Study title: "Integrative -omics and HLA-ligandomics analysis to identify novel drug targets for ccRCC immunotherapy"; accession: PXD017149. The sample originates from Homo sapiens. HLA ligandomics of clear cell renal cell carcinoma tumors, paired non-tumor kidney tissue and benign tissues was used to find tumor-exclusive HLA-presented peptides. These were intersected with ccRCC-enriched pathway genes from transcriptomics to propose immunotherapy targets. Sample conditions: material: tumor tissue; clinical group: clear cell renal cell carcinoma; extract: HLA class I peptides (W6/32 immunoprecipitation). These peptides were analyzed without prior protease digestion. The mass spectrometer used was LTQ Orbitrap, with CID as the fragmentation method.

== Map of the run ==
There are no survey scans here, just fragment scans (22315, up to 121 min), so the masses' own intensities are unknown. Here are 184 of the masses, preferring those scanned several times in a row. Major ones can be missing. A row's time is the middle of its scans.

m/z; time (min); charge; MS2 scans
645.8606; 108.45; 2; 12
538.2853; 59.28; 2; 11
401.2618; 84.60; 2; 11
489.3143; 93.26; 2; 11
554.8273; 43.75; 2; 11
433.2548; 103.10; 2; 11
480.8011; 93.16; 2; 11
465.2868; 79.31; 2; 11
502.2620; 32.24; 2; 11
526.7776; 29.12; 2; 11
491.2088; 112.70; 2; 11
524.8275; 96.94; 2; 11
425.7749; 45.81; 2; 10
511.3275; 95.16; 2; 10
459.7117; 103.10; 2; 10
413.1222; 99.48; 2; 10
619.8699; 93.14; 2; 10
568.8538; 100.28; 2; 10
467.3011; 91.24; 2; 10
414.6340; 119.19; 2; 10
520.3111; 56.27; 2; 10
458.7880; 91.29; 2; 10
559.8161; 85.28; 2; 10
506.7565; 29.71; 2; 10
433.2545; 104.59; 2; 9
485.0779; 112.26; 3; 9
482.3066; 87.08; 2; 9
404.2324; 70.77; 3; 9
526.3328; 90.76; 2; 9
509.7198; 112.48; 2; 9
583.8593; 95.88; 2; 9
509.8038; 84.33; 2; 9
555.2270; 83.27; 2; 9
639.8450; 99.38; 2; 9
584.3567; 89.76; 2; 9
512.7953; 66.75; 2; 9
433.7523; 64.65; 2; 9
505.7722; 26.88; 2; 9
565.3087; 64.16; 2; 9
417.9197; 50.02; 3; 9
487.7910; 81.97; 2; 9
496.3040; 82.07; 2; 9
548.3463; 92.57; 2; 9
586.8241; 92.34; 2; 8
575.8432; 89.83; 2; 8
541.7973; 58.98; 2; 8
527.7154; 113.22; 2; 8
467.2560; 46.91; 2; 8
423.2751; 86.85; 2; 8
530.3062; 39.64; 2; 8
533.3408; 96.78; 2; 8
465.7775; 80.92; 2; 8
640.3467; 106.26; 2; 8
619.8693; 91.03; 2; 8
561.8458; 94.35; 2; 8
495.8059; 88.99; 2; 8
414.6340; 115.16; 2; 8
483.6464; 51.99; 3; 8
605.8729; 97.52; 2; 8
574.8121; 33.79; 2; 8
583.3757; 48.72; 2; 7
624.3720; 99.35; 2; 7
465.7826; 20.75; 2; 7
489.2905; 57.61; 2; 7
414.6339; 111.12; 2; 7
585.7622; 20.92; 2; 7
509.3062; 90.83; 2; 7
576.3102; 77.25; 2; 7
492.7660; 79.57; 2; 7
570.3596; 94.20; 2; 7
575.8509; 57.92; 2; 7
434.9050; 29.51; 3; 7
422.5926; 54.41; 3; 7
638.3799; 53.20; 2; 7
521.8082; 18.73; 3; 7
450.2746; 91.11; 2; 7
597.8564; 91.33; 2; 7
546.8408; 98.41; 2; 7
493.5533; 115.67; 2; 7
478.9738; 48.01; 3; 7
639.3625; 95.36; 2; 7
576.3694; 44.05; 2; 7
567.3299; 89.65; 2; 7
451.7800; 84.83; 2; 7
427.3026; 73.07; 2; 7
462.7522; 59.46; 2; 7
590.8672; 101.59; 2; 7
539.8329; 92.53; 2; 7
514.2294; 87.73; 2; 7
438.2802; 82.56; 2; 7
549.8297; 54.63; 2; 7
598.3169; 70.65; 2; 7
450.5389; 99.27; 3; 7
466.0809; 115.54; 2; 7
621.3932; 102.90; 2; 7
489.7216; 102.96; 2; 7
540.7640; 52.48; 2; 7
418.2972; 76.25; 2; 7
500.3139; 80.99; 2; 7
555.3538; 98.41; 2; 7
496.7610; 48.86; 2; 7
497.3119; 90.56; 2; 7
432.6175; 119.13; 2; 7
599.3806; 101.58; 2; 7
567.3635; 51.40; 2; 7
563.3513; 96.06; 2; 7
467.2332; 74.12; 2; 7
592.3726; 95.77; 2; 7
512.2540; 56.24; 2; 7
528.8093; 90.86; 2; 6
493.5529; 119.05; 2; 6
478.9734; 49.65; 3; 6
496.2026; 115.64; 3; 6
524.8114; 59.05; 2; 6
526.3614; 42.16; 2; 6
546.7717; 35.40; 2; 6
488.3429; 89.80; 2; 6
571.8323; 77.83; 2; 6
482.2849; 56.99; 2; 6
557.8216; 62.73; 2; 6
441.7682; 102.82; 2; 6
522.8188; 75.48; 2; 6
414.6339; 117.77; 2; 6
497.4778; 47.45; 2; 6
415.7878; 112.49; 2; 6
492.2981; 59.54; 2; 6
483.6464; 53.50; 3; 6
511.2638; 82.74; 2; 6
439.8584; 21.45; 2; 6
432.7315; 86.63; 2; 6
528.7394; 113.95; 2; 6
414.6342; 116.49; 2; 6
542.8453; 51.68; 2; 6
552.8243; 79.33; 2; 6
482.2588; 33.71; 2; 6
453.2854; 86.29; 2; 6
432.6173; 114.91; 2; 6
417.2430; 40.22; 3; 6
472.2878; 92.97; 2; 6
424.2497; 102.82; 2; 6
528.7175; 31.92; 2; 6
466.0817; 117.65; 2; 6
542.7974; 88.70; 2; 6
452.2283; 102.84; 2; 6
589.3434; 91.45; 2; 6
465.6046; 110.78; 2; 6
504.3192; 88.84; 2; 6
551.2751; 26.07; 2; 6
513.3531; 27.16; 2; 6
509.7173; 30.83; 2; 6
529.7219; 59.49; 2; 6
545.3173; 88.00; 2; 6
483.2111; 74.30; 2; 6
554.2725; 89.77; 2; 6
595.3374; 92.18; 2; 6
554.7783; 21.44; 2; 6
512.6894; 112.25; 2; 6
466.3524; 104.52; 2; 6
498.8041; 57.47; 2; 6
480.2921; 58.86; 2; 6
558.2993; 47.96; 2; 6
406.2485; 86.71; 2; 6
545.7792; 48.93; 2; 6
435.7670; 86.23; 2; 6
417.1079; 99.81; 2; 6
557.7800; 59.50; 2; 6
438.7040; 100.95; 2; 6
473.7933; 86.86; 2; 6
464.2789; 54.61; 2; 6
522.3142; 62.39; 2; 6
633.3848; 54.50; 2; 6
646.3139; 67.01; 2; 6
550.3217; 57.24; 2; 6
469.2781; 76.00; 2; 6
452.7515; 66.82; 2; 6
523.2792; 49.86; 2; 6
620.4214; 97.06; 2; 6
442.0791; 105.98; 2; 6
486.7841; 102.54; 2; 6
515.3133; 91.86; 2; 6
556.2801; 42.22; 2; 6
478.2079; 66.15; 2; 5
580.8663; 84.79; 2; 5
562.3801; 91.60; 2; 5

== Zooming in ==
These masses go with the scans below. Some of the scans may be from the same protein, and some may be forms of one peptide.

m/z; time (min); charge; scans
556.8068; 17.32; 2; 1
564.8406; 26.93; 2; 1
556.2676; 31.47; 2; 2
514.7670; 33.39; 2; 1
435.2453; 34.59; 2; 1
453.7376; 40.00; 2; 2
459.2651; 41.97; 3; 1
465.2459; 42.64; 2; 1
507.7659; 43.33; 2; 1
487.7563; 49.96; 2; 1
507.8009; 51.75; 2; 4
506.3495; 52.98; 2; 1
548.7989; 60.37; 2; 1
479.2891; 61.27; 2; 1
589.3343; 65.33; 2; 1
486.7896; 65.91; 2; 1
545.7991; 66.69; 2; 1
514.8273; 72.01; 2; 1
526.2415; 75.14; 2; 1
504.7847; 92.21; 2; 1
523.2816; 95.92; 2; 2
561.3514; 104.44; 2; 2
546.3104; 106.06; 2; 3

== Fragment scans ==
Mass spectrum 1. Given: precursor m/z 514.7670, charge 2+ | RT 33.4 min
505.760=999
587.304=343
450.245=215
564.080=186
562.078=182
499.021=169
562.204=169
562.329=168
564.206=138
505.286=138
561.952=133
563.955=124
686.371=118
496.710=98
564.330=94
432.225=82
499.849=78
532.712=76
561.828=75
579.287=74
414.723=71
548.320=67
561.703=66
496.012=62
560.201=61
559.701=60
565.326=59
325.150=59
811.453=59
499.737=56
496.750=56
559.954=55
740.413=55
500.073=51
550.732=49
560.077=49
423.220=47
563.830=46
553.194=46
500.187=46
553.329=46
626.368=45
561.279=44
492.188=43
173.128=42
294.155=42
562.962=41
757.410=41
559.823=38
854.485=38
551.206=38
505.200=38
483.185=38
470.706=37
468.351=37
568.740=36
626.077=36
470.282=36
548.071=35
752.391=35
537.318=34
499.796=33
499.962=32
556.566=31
Identified fragments: 505.760 parent-H2O^2+, 587.304 y5, 450.245 y4, 686.371 y6, 432.225 b9^2+, 579.287 b6, 414.723 y8^2+, 325.150 b4-H2O, 423.220 b9-H2O^2+, 561.279 b6-H2O, 294.155 y5^2+, 757.410 y7
First choice: EAAAVHGARF
Match confidence: 99%
Alternatives: n/a
From: RNA-binding protein 26 (RBM26, Q5T8P6)

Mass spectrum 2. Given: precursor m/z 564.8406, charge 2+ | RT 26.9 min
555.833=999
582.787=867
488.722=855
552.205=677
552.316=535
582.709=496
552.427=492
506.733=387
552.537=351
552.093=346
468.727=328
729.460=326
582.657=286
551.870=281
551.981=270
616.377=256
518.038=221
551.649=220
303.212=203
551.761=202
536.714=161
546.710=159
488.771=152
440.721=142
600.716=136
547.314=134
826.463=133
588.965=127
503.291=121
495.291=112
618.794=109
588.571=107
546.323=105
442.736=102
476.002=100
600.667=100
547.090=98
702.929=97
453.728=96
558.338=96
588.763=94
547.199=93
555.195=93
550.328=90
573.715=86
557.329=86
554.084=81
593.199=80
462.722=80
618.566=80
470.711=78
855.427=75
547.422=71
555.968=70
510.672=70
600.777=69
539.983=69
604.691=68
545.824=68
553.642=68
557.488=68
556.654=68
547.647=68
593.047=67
Identified fragments: 555.833 parent-H2O^2+, 729.460 y6, 616.377 y5, 303.212 y2, 826.463 b8, 503.291 y4, 495.291 b5-H2O
First choice: EAAKILAEKR
Match confidence: 90%
Alternatives: n/a
From: MAP7 domain-containing protein 2 (MAP7D2, Q96T17)

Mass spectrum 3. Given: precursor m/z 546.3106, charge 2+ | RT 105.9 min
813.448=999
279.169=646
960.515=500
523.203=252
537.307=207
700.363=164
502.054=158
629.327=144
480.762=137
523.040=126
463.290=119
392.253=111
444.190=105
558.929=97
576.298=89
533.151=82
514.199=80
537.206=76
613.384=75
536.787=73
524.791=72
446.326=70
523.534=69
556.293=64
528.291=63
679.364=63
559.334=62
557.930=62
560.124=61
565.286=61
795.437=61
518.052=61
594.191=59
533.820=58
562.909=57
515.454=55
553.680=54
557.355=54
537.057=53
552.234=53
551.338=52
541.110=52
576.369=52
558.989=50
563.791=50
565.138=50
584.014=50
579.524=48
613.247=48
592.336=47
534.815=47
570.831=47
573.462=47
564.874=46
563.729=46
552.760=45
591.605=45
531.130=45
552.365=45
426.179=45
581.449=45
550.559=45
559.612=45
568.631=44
Identified fragments: 813.448 b7, 279.169 y2, 960.515 b8, 537.307 parent-H2O^2+, 700.363 b6, 629.327 b5, 463.290 y4, 392.253 y3, 679.364 y6, 795.437 b7-H2O, 592.336 y5
First choice: ILWSEAIFL
Match confidence: 99%
Alternatives: n/a
From: Pre-mRNA-processing factor 6 (PRPF6, O94906)

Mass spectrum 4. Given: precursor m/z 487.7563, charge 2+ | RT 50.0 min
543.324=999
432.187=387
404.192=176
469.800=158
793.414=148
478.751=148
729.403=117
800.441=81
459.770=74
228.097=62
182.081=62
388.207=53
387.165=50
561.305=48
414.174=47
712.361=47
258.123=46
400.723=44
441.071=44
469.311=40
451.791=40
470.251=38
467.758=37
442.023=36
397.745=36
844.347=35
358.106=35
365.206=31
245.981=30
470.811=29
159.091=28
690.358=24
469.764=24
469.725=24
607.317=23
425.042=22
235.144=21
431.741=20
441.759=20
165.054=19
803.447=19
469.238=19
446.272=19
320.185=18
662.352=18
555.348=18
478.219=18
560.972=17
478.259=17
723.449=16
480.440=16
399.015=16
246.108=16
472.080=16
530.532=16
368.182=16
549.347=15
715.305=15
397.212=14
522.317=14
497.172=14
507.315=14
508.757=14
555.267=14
Identified fragments: 543.324 y5, 432.187 b4, 404.192 a4, 478.751 parent-H2O^2+, 729.403 y6, 800.441 y7, 228.097 b3-H2O, 414.174 b4-H2O, 258.123 internal AW, 400.723 y7^2+, 365.206 y6^2+, 159.091 Imm-W, 446.272 y4, 246.108 b3
First choice: SSAWPGTLR
Match confidence: 99%
Alternatives: n/a
From: Heat shock protein beta-8 (HSPB8, Q9UJY1)

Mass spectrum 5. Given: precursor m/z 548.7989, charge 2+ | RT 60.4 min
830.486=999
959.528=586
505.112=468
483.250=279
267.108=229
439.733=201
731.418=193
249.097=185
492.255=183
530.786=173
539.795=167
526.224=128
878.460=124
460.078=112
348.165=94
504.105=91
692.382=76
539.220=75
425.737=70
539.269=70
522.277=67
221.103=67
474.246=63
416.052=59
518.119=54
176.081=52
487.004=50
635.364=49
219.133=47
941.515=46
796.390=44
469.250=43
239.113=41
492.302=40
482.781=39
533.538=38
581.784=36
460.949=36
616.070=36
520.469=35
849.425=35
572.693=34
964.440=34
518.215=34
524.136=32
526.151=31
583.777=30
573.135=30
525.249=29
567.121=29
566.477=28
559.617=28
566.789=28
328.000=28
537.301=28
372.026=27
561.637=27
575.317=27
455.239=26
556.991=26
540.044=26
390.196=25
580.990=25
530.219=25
Identified fragments: 830.486 y7, 959.528 y8, 483.250 b8^2+, 267.108 b2, 439.733 b7^2+, 731.418 y6, 249.097 b2-H2O, 539.795 parent-H2O^2+, 878.460 b7, 348.165 b3-H2O, 692.382 b6, 522.277 b4, 474.246 b8-H2O^2+, 635.364 b5, 219.133 y2, 941.515 y8-H2O, 239.113 a2, 575.317 y5
First choice: HEVRIGWSL
Match confidence: 99%
Alternatives: n/a
From: Heterogeneous nuclear ribonucleoprotein U (HNRNPU, Q00839)

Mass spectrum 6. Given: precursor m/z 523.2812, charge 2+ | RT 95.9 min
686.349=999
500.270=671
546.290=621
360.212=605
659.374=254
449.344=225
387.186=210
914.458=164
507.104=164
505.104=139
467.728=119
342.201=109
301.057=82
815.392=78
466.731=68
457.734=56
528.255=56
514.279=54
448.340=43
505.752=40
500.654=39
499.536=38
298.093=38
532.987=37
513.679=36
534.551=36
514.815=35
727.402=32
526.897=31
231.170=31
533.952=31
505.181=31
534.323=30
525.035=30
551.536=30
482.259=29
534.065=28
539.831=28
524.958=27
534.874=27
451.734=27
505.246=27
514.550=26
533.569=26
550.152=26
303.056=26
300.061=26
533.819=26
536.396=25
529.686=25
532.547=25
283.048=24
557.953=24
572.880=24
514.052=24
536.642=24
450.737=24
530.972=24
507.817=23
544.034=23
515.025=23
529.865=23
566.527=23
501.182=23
Identified fragments: 686.349 b6, 500.270 b5, 546.290 y4, 360.212 y3, 659.374 y5, 387.186 b4, 914.458 b8, 342.201 y3-H2O, 815.392 b7, 514.279 parent-H2O^2+, 231.170 y2, 482.259 b5-H2O
First choice: SEAVIWEVL
Match confidence: 99%
Alternatives: n/a
From: Melanoma-associated antigen D2 (MAGED2, Q9UNF1) (or a close relative)

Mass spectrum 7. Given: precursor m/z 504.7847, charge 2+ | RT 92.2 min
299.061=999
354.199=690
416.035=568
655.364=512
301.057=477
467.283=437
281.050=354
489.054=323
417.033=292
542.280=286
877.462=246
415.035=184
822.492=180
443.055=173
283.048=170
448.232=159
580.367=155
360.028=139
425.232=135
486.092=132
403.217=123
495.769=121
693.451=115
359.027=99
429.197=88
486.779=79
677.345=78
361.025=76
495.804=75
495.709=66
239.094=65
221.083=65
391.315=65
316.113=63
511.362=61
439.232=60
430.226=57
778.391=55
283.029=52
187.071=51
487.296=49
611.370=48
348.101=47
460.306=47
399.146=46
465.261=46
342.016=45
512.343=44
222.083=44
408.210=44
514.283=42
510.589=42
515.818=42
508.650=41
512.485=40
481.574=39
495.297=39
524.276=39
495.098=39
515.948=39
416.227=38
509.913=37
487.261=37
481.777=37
Identified fragments: 877.462 b8, 822.492 y7, 677.345 b6, 778.391 b7, 187.071 b2
First choice: DAYLITTVL
Match confidence: 40%
Alternatives: none of these 60%
From: UPF0606 protein KIAA1549 (KIAA1549, Q9HCM3), if the peptide is right

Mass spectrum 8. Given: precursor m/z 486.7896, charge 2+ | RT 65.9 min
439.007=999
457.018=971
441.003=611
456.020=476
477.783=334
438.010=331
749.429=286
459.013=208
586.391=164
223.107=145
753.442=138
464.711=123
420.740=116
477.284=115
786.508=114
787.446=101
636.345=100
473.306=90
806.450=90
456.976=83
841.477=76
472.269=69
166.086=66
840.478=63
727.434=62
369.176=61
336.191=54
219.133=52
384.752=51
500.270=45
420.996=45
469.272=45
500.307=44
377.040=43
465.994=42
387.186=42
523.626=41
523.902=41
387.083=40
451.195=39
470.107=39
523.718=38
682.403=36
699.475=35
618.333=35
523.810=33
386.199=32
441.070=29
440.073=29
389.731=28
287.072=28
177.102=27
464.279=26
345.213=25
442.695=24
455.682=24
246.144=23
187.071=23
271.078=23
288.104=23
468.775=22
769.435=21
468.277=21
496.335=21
Identified fragments: 477.783 parent-H2O^2+, 586.391 y5, 786.508 y7, 473.306 y4, 841.477 b8, 727.434 b7, 369.176 b4-H2O, 384.752 y7-H2O^2+, 500.270 b5, 387.186 b4, 699.475 y6, 345.213 y3, 246.144 y2, 187.071 b2
First choice: GESILKVNL
Match confidence: 99%
Alternatives: n/a
From: Isoaspartyl peptidase/L-asparaginase (ASRGL1, Q7L266)

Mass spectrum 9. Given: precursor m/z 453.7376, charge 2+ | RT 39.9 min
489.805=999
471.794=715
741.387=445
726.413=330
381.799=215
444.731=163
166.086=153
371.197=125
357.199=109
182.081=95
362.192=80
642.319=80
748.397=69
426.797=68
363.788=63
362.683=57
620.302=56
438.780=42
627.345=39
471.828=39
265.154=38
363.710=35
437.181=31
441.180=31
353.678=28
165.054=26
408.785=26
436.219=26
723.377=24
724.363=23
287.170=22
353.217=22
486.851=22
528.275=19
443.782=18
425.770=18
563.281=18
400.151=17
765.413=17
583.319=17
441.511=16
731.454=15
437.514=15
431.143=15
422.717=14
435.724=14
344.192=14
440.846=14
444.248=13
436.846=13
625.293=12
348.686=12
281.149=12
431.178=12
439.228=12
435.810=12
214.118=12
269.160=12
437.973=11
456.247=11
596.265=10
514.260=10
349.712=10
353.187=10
Identified fragments: 741.387 b8, 444.731 parent-H2O^2+, 166.086 y1, 371.197 b8^2+, 362.192 b8-H2O^2+, 642.319 b7, 748.397 y7, 362.683 b8-NH3^2+, 620.302 y6, 265.154 y2, 723.377 b8-H2O, 724.363 b8-NH3, 287.170 b3, 528.275 b6, 563.281 y5, 344.192 b4, 625.293 b7-NH3, 269.160 b3-H2O
First choice: GTKGPSNVF
Match confidence: 99%
Alternatives: n/a
From: Exosome RNA helicase MTR4 (MTREX, P42285)
Likely co-fragmented peptide: AAKGGELVY (2+), giving 182.081 y1, 281.149 y2, 514.260 b6, 627.345 b7, 726.413 b8, 765.413 y7

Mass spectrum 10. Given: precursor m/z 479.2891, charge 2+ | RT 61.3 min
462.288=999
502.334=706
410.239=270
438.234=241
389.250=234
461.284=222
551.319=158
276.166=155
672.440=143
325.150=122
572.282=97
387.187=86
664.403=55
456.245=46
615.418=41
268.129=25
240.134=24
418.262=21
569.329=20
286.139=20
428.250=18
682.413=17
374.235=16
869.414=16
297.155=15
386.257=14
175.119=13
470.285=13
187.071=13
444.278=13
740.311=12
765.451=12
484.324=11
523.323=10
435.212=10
Identified fragments: 502.334 y4, 438.234 b5-H2O, 389.250 y3, 551.319 b6-H2O, 276.166 y2, 672.440 y6, 325.150 b4-H2O, 664.403 b7-H2O, 456.245 b5, 615.418 y5, 268.129 b3-H2O, 569.329 b6, 286.139 b3, 428.250 a5, 682.413 b7, 386.257 y7^2+, 175.119 y1, 470.285 parent-H2O^2+, 187.071 b2, 765.451 b8-H2O, 484.324 y4-H2O
First choice: EGVGILLTR
Match confidence: 99%
Alternatives: n/a
From: Mitochondrial import inner membrane translocase subunit Tim17-B (TIMM17B, O60830)

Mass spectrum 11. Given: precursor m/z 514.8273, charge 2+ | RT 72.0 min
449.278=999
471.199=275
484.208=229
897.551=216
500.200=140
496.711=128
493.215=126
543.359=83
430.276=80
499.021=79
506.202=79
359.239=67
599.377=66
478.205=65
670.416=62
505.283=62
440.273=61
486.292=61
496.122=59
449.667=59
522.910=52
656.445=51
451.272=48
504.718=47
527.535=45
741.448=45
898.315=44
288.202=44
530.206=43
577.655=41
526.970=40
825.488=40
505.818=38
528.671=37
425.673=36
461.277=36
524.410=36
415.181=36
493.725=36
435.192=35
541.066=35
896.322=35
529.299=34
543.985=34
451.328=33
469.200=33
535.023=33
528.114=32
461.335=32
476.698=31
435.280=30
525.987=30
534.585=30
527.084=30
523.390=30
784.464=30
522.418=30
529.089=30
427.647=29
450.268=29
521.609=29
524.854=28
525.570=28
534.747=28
Identified fragments: 449.278 b9^2+, 897.551 b9, 543.359 y5, 430.276 y4, 359.239 y3, 599.377 b6, 670.416 b7, 440.273 b9-H2O^2+, 486.292 b5, 656.445 y6, 741.448 b8, 288.202 y2, 505.818 parent-H2O^2+
First choice: STALILAARL
Match confidence: 99%
Alternatives: n/a
From: Neurogenic locus notch homolog protein 3 (NOTCH3, Q9UM47)

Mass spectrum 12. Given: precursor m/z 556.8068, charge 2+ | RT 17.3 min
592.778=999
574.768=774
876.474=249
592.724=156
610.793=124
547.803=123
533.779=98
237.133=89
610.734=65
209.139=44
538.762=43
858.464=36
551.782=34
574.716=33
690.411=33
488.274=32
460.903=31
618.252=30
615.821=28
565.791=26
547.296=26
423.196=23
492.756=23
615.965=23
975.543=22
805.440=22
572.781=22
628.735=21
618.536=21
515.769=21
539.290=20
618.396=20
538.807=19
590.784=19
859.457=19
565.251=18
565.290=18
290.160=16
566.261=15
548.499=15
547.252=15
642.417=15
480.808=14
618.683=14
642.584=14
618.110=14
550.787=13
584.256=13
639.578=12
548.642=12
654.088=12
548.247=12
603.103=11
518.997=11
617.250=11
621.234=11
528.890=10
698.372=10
Identified fragments: 876.474 y8, 547.803 parent-H2O^2+, 237.133 b2, 209.139 a2, 858.464 y8-H2O, 690.411 y6, 488.274 y9^2+, 423.196 b4, 975.543 y9, 805.440 y7, 290.160 b3-H2O
First choice: HVADTKVNTK
Match confidence: 90%
Alternatives: n/a
From: Melanoma-associated antigen D2 (MAGED2, Q9UNF1)

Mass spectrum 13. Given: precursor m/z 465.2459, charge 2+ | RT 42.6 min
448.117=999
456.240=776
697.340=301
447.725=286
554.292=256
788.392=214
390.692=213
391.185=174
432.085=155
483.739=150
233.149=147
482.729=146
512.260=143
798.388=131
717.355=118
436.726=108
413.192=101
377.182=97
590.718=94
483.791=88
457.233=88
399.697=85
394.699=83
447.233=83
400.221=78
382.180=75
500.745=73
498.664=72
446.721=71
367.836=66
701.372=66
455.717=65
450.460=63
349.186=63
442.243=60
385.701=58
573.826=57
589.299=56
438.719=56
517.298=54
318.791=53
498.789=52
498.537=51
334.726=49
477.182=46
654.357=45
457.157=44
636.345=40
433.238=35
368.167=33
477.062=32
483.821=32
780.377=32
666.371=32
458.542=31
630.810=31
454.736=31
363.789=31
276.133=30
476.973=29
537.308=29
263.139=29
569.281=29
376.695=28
Identified fragments: 456.240 parent-H2O^2+, 697.340 b6, 390.692 b7-H2O^2+, 391.185 b7-NH3^2+, 233.149 y2, 512.260 b4, 798.388 b7, 413.192 b3, 399.697 b7^2+, 400.221 y4-H2O, 517.298 y5, 654.357 y6, 636.345 y6-H2O, 780.377 b7-H2O, 276.133 b2, 569.281 b5
First choice: FQHVGQTL
Match confidence: 99%
Alternatives: n/a
From: Midasin (MDN1, Q9NU22)
Likely co-fragmented peptide: AAAYPHTSL (2+), giving 377.182 b4, 554.292 y5, 717.355 y6, 788.392 y7

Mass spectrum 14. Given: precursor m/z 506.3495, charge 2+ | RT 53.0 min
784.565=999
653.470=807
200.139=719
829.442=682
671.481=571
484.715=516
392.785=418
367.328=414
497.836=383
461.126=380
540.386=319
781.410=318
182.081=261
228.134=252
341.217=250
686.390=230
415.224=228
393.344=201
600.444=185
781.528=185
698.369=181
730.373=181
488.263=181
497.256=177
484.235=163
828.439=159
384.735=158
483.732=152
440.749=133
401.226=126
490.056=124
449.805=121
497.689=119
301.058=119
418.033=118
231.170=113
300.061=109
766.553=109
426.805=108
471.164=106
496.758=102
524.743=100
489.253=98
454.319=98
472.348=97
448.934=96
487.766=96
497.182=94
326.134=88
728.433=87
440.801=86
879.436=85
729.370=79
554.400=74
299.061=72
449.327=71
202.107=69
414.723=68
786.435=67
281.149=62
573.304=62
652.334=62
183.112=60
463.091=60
Identified fragments: 784.565 y7, 200.139 a2, 671.481 y6, 392.785 y7^2+, 497.836 parent-NH3^2+, 228.134 b2, 341.217 b3, 600.444 y5, 781.528 b7, 231.170 y2, 472.348 y4, 440.801 b8^2+, 449.327 y8^2+
First choice: NIIAKKIVL
Match confidence: 99%
Alternatives: n/a
From: Ornithine decarboxylase (ODC1, P11926)
Likely co-fragmented peptide: MVKDVIGSY (2+), giving 182.081 y1, 326.134 y3, 573.304 b5, 686.390 b6, 781.410 y7

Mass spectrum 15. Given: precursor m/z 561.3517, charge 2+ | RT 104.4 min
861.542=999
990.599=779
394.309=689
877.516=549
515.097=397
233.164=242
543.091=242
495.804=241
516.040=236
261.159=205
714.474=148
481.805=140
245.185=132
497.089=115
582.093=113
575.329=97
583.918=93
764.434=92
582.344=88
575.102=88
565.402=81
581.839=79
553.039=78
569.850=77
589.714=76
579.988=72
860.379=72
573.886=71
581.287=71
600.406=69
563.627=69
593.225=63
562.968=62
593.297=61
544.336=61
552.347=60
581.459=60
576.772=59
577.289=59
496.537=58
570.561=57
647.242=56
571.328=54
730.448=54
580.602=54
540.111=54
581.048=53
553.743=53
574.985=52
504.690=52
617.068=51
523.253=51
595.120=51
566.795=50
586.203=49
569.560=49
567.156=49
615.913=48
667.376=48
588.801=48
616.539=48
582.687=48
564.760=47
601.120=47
Identified fragments: 861.542 y7, 990.599 b8, 877.516 b7, 233.164 a2, 495.804 b8^2+, 261.159 b2, 714.474 y6, 245.185 y2, 764.434 b6, 552.347 parent-H2O^2+, 523.253 b4
First choice: FLFDKLLLI
Match confidence: 99%
Alternatives: n/a
From: Pleckstrin homology domain-containing family G member 1 (PLEKHG1, Q9ULL1)

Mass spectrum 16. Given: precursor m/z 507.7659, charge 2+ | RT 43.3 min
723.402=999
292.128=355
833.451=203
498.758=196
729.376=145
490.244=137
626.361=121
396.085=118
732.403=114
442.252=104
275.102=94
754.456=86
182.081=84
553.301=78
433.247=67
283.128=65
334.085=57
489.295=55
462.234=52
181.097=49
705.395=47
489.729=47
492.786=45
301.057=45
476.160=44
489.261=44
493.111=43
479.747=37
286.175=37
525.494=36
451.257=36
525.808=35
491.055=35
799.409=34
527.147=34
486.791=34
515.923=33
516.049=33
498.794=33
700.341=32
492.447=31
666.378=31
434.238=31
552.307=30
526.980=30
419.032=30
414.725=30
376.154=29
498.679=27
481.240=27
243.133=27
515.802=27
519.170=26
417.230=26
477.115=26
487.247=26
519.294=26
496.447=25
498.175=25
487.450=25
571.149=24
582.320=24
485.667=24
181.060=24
Identified fragments: 723.402 y7, 292.128 b2, 833.451 b8, 498.758 parent-H2O^2+, 732.403 b7, 275.102 b2-NH3, 182.081 y1, 553.301 y5, 283.128 y2, 462.234 b4, 705.395 y7-H2O, 666.378 y6, 434.238 a4, 417.230 b8^2+
First choice: YQGLKAATY
Match confidence: 99%
Alternatives: n/a
From: Ectonucleotide pyrophosphatase/phosphodiesterase family member 3 (ENPP3, O14638)

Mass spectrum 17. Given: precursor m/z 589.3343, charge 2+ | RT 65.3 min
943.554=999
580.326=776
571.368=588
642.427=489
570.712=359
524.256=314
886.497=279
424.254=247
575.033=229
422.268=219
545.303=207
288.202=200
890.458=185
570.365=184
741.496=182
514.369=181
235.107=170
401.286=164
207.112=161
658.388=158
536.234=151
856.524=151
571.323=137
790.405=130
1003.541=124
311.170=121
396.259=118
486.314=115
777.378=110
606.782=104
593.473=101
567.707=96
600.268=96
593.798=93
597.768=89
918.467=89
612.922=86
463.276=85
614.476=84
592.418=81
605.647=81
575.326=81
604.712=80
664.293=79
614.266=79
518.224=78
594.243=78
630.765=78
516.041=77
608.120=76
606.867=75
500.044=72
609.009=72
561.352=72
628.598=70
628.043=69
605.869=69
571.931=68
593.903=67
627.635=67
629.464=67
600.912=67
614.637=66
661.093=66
Identified fragments: 943.554 y8, 580.326 parent-H2O^2+, 642.427 y5, 288.202 y2, 890.458 b8, 741.496 y6, 514.369 y4, 235.107 b2, 401.286 y3, 207.112 a2, 536.234 b5, 856.524 y7, 1003.541 b9, 777.378 b7, 463.276 y8-H2O^2+, 664.293 b6, 518.224 b5-H2O
First choice: YASDVQLILR
Match confidence: 99%
Alternatives: n/a
From: Ras association domain-containing protein 8 (RASSF8, Q8NHQ8)

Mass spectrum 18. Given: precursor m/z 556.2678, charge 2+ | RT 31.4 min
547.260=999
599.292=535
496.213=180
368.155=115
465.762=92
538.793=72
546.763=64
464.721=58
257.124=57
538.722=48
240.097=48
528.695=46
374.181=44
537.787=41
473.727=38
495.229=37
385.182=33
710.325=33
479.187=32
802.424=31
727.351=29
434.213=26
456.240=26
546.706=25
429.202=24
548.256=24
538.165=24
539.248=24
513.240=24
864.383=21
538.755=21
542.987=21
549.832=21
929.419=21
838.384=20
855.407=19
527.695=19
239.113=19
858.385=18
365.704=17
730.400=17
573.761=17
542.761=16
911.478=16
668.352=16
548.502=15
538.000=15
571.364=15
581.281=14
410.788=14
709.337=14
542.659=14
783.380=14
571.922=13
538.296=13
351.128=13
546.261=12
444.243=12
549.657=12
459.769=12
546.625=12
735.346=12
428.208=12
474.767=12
Identified fragments: 547.260 parent-H2O^2+, 599.292 y5, 496.213 b4-NH3, 368.155 b3-NH3, 464.721 b8-H2O^2+, 257.124 b2, 240.097 b2-NH3, 374.181 y3, 473.727 b8^2+, 495.229 b4-H2O, 385.182 b3, 710.325 y6-NH3, 727.351 y6, 434.213 internal PQHA, 429.202 b7-H2O^2+, 513.240 b4, 929.419 b8-NH3, 838.384 y7-NH3, 855.407 y7, 239.113 b2-H2O, 858.385 b7-NH3, 428.208 y7^2+
First choice: QQQQPQHAF
Match confidence: 99%
Alternatives: n/a
From: Cbp/p300-interacting transactivator 2 (CITED2, Q99967)

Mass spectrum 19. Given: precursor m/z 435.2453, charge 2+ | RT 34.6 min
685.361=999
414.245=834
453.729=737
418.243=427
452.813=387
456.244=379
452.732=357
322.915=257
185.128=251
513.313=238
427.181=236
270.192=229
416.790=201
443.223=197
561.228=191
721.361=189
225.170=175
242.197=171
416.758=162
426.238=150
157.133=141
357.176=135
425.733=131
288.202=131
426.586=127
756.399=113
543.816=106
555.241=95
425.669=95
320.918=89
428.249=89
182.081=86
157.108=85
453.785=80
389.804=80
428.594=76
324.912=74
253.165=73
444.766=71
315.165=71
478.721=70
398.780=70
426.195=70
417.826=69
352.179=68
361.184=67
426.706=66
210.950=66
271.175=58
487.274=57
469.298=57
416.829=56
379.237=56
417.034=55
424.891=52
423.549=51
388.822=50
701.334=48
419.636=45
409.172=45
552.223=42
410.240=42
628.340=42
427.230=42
Identified fragments: 685.361 y7, 414.245 y4, 456.244 b5, 185.128 b2, 513.313 y5, 426.238 parent-H2O^2+, 157.133 a2, 357.176 b4, 756.399 y8, 428.249 a5, 157.108 y1-H2O, 628.340 y6
First choice: LAGDVPAAR
Match confidence: 98%
Alternatives: n/a
From: Pre-mRNA-processing factor 6 (PRPF6, O94906)
Likely co-fragmented peptide: SVQGAGTSY (2+), giving 182.081 y1, 315.165 b3, 427.181 y4, 443.223 b5, 555.241 y6

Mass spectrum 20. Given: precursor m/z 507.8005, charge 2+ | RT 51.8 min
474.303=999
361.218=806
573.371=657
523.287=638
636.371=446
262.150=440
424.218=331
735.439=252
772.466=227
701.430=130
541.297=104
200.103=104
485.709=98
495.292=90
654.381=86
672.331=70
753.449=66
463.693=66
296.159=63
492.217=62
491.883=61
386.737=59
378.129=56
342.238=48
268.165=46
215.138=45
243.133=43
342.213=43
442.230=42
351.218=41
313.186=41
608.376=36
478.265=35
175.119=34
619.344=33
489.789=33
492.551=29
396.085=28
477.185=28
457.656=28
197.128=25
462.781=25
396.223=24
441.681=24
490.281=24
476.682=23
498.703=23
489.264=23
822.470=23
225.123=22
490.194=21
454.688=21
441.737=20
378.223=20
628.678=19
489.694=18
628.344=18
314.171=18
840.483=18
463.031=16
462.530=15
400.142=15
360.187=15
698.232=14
Identified fragments: 474.303 y4, 361.218 y3, 573.371 y5, 523.287 b5-H2O, 636.371 b6-H2O, 262.150 y2, 424.218 b4-H2O, 735.439 b7-H2O, 772.466 y7, 701.430 y6, 541.297 b5, 200.103 internal AQ, 654.381 b6, 753.449 b7, 296.159 b3-H2O, 386.737 y7^2+, 215.138 a2, 243.133 b2, 342.213 y6-H2O^2+, 442.230 b4, 351.218 y6^2+, 313.186 internal LAQ, 175.119 y1, 822.470 b8-H2O, 225.123 b2-H2O, 378.223 y7-NH3^2+, 314.171 b3, 840.483 b8
First choice: ELAQVIVSR
Match confidence: 99%
Alternatives: n/a
From: Cytokine-like nuclear factor N-PAC (GLYR1, Q49A26)

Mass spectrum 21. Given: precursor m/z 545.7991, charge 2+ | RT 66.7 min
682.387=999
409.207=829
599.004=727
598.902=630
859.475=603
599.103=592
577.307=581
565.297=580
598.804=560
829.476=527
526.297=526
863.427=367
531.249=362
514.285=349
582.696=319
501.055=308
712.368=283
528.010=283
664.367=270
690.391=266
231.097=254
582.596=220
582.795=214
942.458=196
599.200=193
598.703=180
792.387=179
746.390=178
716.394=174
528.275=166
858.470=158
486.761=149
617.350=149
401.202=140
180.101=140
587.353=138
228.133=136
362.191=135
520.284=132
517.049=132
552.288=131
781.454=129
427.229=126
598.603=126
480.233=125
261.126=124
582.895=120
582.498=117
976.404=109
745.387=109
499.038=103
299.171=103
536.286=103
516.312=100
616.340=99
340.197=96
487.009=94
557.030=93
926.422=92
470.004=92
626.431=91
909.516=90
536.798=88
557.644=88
Identified fragments: 682.387 b7, 409.207 y3, 565.297 y5, 526.297 b5, 664.367 y6, 781.454 b8, 427.229 b4, 299.171 b3, 909.516 b9
First choice: GQIQVGVVQY
Match confidence: 99%
Alternatives: n/a
From: Integrin alpha-11 (ITGA11, Q9UKX5)
Likely co-fragmented peptide: TELEYIHAL (2+), giving 231.097 b2, 340.197 y3, 616.340 y5, 745.387 y6, 858.470 y7

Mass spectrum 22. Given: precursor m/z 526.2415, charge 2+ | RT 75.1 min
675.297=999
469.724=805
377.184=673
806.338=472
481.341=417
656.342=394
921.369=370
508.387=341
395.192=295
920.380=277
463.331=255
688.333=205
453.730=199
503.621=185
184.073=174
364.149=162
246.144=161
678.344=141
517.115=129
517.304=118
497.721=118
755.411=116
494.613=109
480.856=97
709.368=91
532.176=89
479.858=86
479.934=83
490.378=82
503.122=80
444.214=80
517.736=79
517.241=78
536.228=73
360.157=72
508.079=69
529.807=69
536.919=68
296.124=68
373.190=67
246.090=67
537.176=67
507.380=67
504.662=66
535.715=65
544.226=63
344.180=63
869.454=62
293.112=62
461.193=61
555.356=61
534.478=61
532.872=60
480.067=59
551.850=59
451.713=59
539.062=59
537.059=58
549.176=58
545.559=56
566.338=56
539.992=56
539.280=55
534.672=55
Identified fragments: 675.297 b6, 377.184 y3, 806.338 b7, 920.380 b8, 688.333 y6, 364.149 b3, 246.144 y2, 360.157 y3-NH3, 293.112 b2
First choice: YEAPDVMNL
Match confidence: 99%
Alternatives: n/a
From: Nucleoporin SEH1 (SEH1L, Q96EE3)

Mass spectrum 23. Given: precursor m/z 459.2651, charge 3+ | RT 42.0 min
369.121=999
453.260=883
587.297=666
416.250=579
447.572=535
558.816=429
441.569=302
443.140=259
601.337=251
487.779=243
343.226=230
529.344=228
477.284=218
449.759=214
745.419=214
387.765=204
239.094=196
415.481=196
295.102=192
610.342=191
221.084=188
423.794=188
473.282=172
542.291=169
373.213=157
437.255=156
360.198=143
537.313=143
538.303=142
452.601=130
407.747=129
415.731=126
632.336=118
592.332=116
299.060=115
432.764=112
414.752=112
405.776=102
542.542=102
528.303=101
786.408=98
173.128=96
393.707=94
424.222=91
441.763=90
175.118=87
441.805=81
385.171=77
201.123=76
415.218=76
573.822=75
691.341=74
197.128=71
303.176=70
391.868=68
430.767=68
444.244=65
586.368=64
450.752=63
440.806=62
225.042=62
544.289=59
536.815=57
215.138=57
Identified fragments: 453.260 parent-H2O^3+, 416.250 y9^3+, 558.816 y8-NH3^2+, 601.337 b9^2+, 343.226 y5^2+, 529.344 y4, 477.284 y7-NH3^2+, 537.313 b8^2+, 407.747 y6^2+, 592.332 b9-H2O^2+, 528.303 b8-H2O^2+, 424.222 b6^2+, 175.118 y1, 415.218 b6-H2O^2+, 691.341 b5, 303.176 y2, 544.289 b4-H2O, 215.138 a2
First choice: ELYRERLLQR
Match confidence: 99%
Alternatives: n/a
From: Protein mono-ADP-ribosyltransferase PARP10 (PARP10, Q53GL7)
Likely co-fragmented peptide: SAATLLANR (2+), giving 360.198 y3, 444.244 b5, 473.282 y4, 586.368 y5

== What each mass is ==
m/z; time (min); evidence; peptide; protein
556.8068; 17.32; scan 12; HVADTKVNTK; MAGED2
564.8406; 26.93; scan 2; EAAKILAEKR; MAP7D2
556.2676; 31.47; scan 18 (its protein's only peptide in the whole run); QQQQPQHAF; CITED2 (rests on one peptide)
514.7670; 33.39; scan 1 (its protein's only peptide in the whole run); EAAAVHGARF; RBM26 (rests on one peptide)
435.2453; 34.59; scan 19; LAGDVPAAR; PRPF6
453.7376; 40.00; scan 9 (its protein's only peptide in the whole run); GTKGPSNVF; MTREX (rests on one peptide)
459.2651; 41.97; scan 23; ELYRERLLQR; PARP10
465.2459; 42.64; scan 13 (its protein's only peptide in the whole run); FQHVGQTL; MDN1 (rests on one peptide)
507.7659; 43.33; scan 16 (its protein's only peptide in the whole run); YQGLKAATY; ENPP3 (rests on one peptide)
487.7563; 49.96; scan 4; SSAWPGTLR; HSPB8
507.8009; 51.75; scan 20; ELAQVIVSR; GLYR1
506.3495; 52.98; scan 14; NIIAKKIVL; ODC1
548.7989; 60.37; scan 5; HEVRIGWSL; HNRNPU
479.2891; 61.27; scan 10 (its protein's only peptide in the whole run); EGVGILLTR; TIMM17B (rests on one peptide)
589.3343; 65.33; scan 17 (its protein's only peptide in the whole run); YASDVQLILR; RASSF8 (rests on one peptide)
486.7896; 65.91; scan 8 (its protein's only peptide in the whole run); GESILKVNL; ASRGL1 (rests on one peptide)
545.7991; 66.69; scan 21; GQIQVGVVQY; ITGA11
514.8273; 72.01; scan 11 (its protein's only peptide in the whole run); STALILAARL; NOTCH3 (rests on one peptide)
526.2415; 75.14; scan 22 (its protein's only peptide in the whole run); YEAPDVMNL; SEH1L (rests on one peptide)
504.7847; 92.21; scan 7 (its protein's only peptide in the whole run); DAYLITTVL (only a guess); KIAA1549, if the peptide is right (rests on one peptide)
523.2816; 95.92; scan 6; SEAVIWEVL; MAGED2 (or a close relative)
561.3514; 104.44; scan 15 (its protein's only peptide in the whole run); FLFDKLLLI; PLEKHG1 (rests on one peptide)
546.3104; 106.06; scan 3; ILWSEAIFL; PRPF6

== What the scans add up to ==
- Scans 3 and 19: 2 peptides of Pre-mRNA-processing factor 6 (PRPF6, O94906). These scans cover residues 620-628 and 812-820 of its 941 residues.
- Scans 6 and 12: 2 peptides of Melanoma-associated antigen D2 (MAGED2, Q9UNF1). These scans cover residues 128-137 and 387-395 of its 606 residues. 1 of the peptides could also come from a close relative.